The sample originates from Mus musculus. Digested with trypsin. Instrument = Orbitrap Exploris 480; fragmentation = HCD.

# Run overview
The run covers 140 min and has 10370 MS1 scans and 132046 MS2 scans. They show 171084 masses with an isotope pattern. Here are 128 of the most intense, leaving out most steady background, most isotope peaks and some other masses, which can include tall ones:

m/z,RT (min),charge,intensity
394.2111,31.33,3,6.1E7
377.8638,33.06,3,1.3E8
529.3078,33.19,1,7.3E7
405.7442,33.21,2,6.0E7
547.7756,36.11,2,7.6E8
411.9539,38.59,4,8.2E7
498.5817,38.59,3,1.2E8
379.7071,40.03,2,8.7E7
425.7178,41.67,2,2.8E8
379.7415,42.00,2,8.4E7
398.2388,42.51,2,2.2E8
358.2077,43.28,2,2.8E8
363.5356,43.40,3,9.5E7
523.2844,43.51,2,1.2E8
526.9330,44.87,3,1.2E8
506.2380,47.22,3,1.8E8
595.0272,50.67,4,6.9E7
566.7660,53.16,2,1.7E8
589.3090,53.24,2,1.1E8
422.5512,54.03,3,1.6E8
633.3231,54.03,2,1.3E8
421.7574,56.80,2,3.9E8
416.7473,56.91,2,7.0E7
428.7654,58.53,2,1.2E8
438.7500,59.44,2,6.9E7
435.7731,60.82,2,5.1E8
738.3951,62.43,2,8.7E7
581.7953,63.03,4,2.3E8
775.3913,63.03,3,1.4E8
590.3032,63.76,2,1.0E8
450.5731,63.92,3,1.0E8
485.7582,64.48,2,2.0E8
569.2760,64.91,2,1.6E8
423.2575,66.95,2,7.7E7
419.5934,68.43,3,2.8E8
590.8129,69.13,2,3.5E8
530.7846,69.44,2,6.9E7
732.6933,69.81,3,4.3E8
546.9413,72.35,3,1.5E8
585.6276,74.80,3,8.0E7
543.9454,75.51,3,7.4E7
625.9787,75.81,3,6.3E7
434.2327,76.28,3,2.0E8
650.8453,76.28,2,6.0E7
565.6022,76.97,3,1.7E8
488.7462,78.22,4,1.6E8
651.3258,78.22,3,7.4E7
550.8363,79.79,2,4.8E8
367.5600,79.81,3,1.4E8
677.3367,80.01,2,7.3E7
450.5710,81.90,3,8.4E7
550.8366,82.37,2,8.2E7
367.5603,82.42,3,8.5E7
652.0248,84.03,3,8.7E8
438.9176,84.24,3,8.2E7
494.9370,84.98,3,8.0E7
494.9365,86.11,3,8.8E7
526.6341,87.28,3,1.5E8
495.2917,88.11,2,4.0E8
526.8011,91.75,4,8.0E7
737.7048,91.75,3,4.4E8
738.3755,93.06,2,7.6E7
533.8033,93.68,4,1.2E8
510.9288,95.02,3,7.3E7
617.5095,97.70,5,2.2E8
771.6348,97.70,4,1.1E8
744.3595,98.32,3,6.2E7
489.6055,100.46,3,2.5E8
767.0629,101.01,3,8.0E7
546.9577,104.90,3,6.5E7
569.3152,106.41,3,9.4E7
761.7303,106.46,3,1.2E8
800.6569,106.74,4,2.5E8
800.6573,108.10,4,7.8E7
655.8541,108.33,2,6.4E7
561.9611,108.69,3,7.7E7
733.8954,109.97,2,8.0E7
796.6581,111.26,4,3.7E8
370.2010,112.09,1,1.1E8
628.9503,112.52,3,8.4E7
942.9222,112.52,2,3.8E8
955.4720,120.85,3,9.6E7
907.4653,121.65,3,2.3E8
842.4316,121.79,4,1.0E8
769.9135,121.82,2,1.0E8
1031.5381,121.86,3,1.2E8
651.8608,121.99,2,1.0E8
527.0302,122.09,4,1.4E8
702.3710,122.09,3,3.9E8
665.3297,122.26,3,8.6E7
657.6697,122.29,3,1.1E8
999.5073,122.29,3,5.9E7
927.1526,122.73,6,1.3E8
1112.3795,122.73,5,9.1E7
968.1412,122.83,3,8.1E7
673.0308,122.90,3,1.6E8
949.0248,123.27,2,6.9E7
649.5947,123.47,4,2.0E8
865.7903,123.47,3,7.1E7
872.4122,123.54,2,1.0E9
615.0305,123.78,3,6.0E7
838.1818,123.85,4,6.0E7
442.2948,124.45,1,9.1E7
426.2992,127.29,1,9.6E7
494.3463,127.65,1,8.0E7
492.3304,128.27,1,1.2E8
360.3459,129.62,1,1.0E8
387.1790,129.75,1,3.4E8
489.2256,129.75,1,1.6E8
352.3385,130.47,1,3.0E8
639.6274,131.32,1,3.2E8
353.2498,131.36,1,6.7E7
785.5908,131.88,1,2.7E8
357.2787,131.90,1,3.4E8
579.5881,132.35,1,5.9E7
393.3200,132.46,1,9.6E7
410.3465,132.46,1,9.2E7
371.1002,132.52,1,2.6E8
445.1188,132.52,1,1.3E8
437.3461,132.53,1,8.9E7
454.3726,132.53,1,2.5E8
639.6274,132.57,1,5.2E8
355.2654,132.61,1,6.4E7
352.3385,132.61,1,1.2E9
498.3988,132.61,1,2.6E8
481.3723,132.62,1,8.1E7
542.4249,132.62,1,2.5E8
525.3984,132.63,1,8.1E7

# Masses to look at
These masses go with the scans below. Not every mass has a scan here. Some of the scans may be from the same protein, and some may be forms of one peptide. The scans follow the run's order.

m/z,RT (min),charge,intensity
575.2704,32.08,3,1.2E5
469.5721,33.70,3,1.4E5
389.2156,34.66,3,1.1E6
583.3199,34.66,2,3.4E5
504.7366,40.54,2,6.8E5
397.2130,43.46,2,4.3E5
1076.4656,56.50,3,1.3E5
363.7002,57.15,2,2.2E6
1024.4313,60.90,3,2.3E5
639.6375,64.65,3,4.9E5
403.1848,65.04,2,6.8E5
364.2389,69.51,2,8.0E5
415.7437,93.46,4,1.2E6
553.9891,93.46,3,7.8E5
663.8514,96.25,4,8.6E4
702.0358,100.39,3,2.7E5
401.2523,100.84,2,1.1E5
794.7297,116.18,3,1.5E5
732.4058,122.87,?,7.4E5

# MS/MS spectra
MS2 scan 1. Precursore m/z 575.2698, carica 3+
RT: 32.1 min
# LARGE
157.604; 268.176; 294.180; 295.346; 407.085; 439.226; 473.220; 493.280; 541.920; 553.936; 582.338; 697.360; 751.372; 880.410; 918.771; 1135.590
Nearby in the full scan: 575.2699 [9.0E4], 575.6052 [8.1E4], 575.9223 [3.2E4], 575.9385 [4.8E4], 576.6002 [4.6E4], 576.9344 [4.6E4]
Sequence: KRPAEDM(ox)EEEQAFK
How sure: 0.90
Source protein: Heterogeneous nuclear ribonucleoprotein K (Hnrnpk, P61979)
Labelled peaks: b2-NH3 (268.176); y2 (294.180); y4 (493.280); precursor-CH4SO^3 (553.936); b5 (582.338); b6 (697.360); y6 (751.372); y7 (880.410)

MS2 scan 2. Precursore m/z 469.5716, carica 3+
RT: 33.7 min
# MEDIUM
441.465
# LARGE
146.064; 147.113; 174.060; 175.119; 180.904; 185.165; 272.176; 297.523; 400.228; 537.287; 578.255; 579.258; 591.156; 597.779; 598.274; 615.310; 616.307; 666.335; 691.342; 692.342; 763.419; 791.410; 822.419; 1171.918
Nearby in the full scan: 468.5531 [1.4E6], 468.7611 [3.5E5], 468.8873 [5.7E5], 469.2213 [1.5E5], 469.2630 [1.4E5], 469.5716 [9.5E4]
Sequence: VLEENGVEHQPR
How sure: 0.99
Source protein: Oxysterol-binding protein-related protein 3 (Osbpl3, Q9DBS9)
Labelled peaks: y1 (175.119); a2 (185.165); y2 (272.176); y3 (400.228); y4 (537.287); y10^2 (597.779); y5 (666.335); y7 (822.419)

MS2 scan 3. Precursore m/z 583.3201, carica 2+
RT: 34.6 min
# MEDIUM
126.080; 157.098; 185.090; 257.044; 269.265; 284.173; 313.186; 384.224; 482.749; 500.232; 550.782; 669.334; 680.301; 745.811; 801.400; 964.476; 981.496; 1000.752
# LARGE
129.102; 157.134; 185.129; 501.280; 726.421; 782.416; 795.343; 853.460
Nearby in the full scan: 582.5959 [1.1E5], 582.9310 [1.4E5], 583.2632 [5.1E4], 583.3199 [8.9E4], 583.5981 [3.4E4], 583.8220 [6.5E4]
Sequence: ALQALQQEHK
How sure: 0.99
Source protein: Vacuolar protein-sorting-associated protein 25 (Vps25, Q9CQ80)
Labelled peaks: y1-H2O (129.102); a2 (157.134); b2 (185.129); y2 (284.173); b3 (313.186); b4 (384.224); y8-NH3^2 (482.749); y5 (669.334); y6 (782.416); y7 (853.460); y8-NH3 (964.476); y8 (981.496)

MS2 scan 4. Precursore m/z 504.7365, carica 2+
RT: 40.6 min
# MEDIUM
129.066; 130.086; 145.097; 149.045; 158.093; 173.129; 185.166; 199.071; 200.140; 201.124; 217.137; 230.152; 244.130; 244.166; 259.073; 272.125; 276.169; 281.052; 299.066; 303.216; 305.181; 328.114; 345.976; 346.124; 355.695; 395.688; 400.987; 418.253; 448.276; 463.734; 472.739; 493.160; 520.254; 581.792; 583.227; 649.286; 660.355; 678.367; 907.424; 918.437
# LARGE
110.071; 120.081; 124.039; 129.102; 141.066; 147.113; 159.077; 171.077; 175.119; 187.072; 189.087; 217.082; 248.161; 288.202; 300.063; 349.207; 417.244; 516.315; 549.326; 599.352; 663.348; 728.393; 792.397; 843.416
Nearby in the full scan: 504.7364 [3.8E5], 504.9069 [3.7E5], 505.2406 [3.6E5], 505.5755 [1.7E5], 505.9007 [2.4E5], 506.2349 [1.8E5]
Sequence: TDEM(ox)VELR
How sure: 0.99
Source protein: Heterogeneous nuclear ribonucleoprotein K (Hnrnpk, P61979)
Labelled peaks: y1-NH3 (158.093); y1 (175.119); a2 (189.087); b2-H2O (199.071); b2 (217.082); y2 (288.202); b3-H2O (328.114); b3 (346.124); y3 (417.244); precursor-CH4SO^2 (472.739); b4 (493.160); y4 (516.315); y5-CH4SO (599.352); y5 (663.348); y6-CH4SO (728.393); y6 (792.397); y7-CH4SO (843.416); y7 (907.424)

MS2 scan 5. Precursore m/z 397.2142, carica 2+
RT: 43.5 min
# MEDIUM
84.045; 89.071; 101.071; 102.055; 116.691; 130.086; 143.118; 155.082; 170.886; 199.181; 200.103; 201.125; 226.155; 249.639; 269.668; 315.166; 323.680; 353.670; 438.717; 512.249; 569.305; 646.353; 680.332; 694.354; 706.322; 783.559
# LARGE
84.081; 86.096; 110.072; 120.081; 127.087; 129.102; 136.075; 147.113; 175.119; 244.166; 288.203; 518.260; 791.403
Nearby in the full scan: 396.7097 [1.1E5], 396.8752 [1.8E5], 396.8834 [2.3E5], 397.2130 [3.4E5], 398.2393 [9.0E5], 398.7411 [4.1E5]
Sequence: not identified

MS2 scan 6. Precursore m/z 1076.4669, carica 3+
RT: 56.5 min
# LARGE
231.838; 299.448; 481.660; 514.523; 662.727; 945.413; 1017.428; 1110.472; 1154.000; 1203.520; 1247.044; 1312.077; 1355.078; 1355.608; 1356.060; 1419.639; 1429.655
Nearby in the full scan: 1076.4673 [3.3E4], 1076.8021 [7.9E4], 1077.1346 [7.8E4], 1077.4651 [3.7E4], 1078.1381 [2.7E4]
Sequence: VGFSQSESVSGEGSPSPEEEEEGSGEGASSRR
How sure: 0.60
Source protein: Periaxin (Prx, O55103), if the peptide is right
Labelled peaks: y18^2 (945.413); y20^2 (1017.428); y22^2 (1110.472); y23^2 (1154.000); y24^2 (1203.520); y25^2 (1247.044); y27^2 (1355.078)

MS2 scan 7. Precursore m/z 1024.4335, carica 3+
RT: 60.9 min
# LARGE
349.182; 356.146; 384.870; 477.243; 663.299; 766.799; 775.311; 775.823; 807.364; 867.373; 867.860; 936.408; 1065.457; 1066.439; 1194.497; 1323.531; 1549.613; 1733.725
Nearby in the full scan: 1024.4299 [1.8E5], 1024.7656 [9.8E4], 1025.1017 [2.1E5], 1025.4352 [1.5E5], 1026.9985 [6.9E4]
Sequence: VGFSQSESVSGEGSPSPEEEEEGSGEGASSR
How sure: 0.90
Source protein: Periaxin (Prx, O55103)
Labelled peaks: y3 (349.182); internal PEE (356.146); y5 (477.243); y7 (663.299); y15-NH3^2 (766.799); y15^2 (775.311); y9 (807.364); y17^2 (867.373); y10 (936.408); y11 (1065.457); y12 (1194.497); y13 (1323.531); y15 (1549.613); y17 (1733.725)

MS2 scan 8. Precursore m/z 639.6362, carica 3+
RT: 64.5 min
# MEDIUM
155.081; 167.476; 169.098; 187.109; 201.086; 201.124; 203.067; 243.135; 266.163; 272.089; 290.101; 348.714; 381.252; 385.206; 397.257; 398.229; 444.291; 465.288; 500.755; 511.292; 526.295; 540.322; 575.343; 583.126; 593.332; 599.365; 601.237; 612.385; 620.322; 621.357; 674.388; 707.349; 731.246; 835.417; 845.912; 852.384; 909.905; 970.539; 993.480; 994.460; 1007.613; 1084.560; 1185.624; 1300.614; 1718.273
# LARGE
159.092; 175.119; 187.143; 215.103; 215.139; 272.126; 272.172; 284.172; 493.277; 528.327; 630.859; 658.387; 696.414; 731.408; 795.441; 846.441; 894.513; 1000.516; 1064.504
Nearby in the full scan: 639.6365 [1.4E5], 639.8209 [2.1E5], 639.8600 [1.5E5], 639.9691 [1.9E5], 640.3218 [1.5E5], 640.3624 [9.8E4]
Sequence: VDSSDIDTDSWPAPQRK
How sure: 0.99
Source protein: C-type lectin domain family 4, member a3 (Clec4a3, Q8JZX6)
Labelled peaks: immonium W (159.092); a2 (187.109); b2 (215.103); internal DSS-H2O (272.089); internal DSS (290.101); y6^2 (348.714); y4-NH3 (511.292); y4 (528.327); y5 (599.365); y6 (696.414); y12^2 (707.349); y9 (1084.560); y10 (1185.624); y11 (1300.614)

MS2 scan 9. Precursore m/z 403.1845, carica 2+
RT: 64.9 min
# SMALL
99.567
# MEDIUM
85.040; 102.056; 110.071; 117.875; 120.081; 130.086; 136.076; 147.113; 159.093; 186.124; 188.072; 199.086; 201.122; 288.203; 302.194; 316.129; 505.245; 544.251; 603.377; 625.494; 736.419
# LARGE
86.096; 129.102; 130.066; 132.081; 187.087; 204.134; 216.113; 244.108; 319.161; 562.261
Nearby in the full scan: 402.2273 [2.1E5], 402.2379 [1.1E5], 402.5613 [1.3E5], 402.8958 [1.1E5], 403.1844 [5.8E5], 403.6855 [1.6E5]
Sequence: GWGWDGK
How sure: 0.99
Source protein: Periaxin (Prx, O55103)
Labelled peaks: y1-H2O (129.102); y1-NH3 (130.086); y1 (147.113); immonium W (159.093); y2-H2O (186.124); y2 (204.134); a2 (216.113); b2 (244.108); y3 (319.161); y4 (505.245); y5-H2O (544.251); y5 (562.261)

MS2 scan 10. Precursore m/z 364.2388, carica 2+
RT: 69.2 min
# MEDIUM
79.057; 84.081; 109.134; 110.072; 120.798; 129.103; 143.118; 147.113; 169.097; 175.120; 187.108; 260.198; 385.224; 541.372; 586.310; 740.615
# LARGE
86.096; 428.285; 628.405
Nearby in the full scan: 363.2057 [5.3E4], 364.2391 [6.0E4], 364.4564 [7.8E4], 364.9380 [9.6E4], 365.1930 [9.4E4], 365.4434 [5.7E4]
Sequence: VSLPLAK
How sure: 0.95
Source protein: Peroxisomal biogenesis factor 3 (Pex3, Q9QXY9) (or a close relative)
Labelled peaks: immonium K-NH3 (84.081); immonium L/I (86.096); y1-H2O (129.103); y1 (147.113); b2-H2O (169.097); b2 (187.108); y4 (428.285); y5 (541.372); y6 (628.405)

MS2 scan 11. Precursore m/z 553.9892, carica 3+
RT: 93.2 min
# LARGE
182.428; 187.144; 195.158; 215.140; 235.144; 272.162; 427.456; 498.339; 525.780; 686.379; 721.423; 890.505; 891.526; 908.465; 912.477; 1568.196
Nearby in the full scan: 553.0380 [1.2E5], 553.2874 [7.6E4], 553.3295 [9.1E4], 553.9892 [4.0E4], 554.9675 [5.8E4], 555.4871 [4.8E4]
Sequence: SLRDLTPEHLPLLR
How sure: 0.60
Source protein: m7GpppX diphosphatase (Dcps, Q9DAR7), if the peptide is right
Labelled peaks: y4 (498.339); b6 (686.379); y12-H2O^2 (721.423); b8 (912.477)

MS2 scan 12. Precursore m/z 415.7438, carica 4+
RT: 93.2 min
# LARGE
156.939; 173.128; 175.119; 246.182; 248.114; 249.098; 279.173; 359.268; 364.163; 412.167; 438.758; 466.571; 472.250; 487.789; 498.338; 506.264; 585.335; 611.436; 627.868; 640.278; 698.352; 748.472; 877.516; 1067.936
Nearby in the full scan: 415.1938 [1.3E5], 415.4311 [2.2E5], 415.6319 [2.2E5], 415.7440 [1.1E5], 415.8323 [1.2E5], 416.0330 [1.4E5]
Sequence: SLRDLTPEHLPLLR
How sure: 0.99
Source protein: m7GpppX diphosphatase (Dcps, Q9DAR7)
Labelled peaks: a2 (173.128); y1 (175.119); internal PEH (364.163); b4 (472.250); y8^2 (487.789); y4 (498.338); b5 (585.335); y5 (611.436); y6 (748.472); y7 (877.516)

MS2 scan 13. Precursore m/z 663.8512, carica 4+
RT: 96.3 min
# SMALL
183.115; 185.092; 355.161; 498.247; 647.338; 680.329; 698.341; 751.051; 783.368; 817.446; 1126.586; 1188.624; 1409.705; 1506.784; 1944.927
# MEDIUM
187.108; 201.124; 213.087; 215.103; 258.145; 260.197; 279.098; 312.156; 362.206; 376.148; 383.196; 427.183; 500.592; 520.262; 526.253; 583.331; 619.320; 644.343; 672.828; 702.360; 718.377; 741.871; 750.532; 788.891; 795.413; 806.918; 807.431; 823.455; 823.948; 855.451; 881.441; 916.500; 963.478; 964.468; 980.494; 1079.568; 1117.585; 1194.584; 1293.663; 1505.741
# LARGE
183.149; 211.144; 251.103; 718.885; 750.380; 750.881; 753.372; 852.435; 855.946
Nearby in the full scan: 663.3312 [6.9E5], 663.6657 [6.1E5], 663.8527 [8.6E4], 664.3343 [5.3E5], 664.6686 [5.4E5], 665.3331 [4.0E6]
Sequence: no reliable match
Some peaks fit a peptide that may have been co-isolated: VDISAPDVDVQGPDWHLK [z=3] - b2 (215.103); y2 (260.197); y4 (583.331); b7 (698.341); y6 (795.413); y7 (852.435); y8 (980.494); y9 (1079.568); y10 (1194.584); y11 (1293.663); y13 (1505.741)

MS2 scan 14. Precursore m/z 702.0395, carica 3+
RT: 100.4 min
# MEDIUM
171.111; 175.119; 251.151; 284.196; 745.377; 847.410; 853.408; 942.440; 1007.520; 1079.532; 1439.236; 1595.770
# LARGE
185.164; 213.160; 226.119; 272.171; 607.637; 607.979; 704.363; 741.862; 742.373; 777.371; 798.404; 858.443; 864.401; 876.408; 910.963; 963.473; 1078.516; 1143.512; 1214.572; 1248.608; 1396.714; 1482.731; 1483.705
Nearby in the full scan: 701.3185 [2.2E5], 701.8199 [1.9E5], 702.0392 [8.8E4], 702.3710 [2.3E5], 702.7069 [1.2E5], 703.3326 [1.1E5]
Sequence: VLAPQISFGLDVSSEEERK
How sure: 0.90
Source protein: Ribosyldihydronicotinamide dehydrogenase [quinone] (Nqo2, Q9JI75)
Labelled peaks: internal GL (171.111); a2 (185.164); b2 (213.160); internal PQ (226.119); b3 (284.196); y16^3 (607.637); y13^2 (741.862); y6 (777.371); y14^2 (798.404); y15-H2O^2 (853.408); y7 (864.401); y16^2 (910.963); y8 (963.473); y9 (1078.516); y11 (1248.608); y13 (1482.731); y14 (1595.770)

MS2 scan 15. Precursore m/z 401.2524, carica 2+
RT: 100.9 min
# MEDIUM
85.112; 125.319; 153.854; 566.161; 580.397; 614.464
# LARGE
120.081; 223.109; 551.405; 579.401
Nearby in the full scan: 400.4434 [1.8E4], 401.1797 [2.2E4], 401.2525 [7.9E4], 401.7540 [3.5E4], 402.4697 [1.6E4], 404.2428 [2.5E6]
Sequence: not identified

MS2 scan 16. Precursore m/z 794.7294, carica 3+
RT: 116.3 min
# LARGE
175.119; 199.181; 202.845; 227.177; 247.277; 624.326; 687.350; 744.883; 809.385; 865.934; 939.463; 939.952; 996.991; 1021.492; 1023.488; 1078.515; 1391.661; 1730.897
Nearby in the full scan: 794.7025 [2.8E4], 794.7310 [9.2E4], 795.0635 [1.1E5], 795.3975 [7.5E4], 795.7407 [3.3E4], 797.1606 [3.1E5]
Sequence: LIYDFIEDQGGLEAVRQEMR
How sure: 0.90
Source protein: Actin nucleation-promoting factor WAS (Was, P70315)
Labelled peaks: y1 (175.119); a2 (199.181); b2 (227.177); y12^2 (687.350); y14^2 (809.385); y15^2 (865.934); y16^2 (939.463); y17^2 (996.991); y18^2 (1078.515)

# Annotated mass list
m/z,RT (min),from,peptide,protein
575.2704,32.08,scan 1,KRPAEDM(ox)EEEQAFK,Hnrnpk
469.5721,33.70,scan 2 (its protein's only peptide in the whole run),VLEENGVEHQPR,Osbpl3 (rests on one peptide)
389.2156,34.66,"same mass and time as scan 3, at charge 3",ALQALQQEHK,Vps25
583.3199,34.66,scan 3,ALQALQQEHK,Vps25
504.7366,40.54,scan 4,TDEM(ox)VELR,Hnrnpk
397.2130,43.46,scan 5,unassigned,-
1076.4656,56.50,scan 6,VGFSQSESVSGEGSPSPEEEEEGSGEGASSRR (uncertain),"Prx, if the peptide is right"
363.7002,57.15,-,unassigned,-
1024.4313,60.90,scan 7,VGFSQSESVSGEGSPSPEEEEEGSGEGASSR,Prx
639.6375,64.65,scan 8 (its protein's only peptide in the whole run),VDSSDIDTDSWPAPQRK,Clec4a3 (rests on one peptide)
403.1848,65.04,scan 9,GWGWDGK,Prx
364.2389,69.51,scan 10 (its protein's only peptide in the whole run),VSLPLAK,Pex3 (or a close relative) (rests on one peptide)
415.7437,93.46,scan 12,SLRDLTPEHLPLLR,Dcps
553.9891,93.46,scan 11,SLRDLTPEHLPLLR (uncertain),"Dcps, if the peptide is right"
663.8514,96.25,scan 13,unassigned,-
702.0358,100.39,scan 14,VLAPQISFGLDVSSEEERK,Nqo2
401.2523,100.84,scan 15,unassigned,-
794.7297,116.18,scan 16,LIYDFIEDQGGLEAVRQEMR,Was
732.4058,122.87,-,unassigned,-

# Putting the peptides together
- Scans 1 and 4: 2 peptides of Heterogeneous nuclear ribonucleoprotein K (Hnrnpk, P61979). These scans cover residues 21-34 and 39-46 of its 463 residues.
- Scans 7 and 9: 2 peptides of Periaxin (Prx, O55103). These scans cover residues 995-1001 and 1270-1300 of its 1391 residues. Scan 6 may belong here too.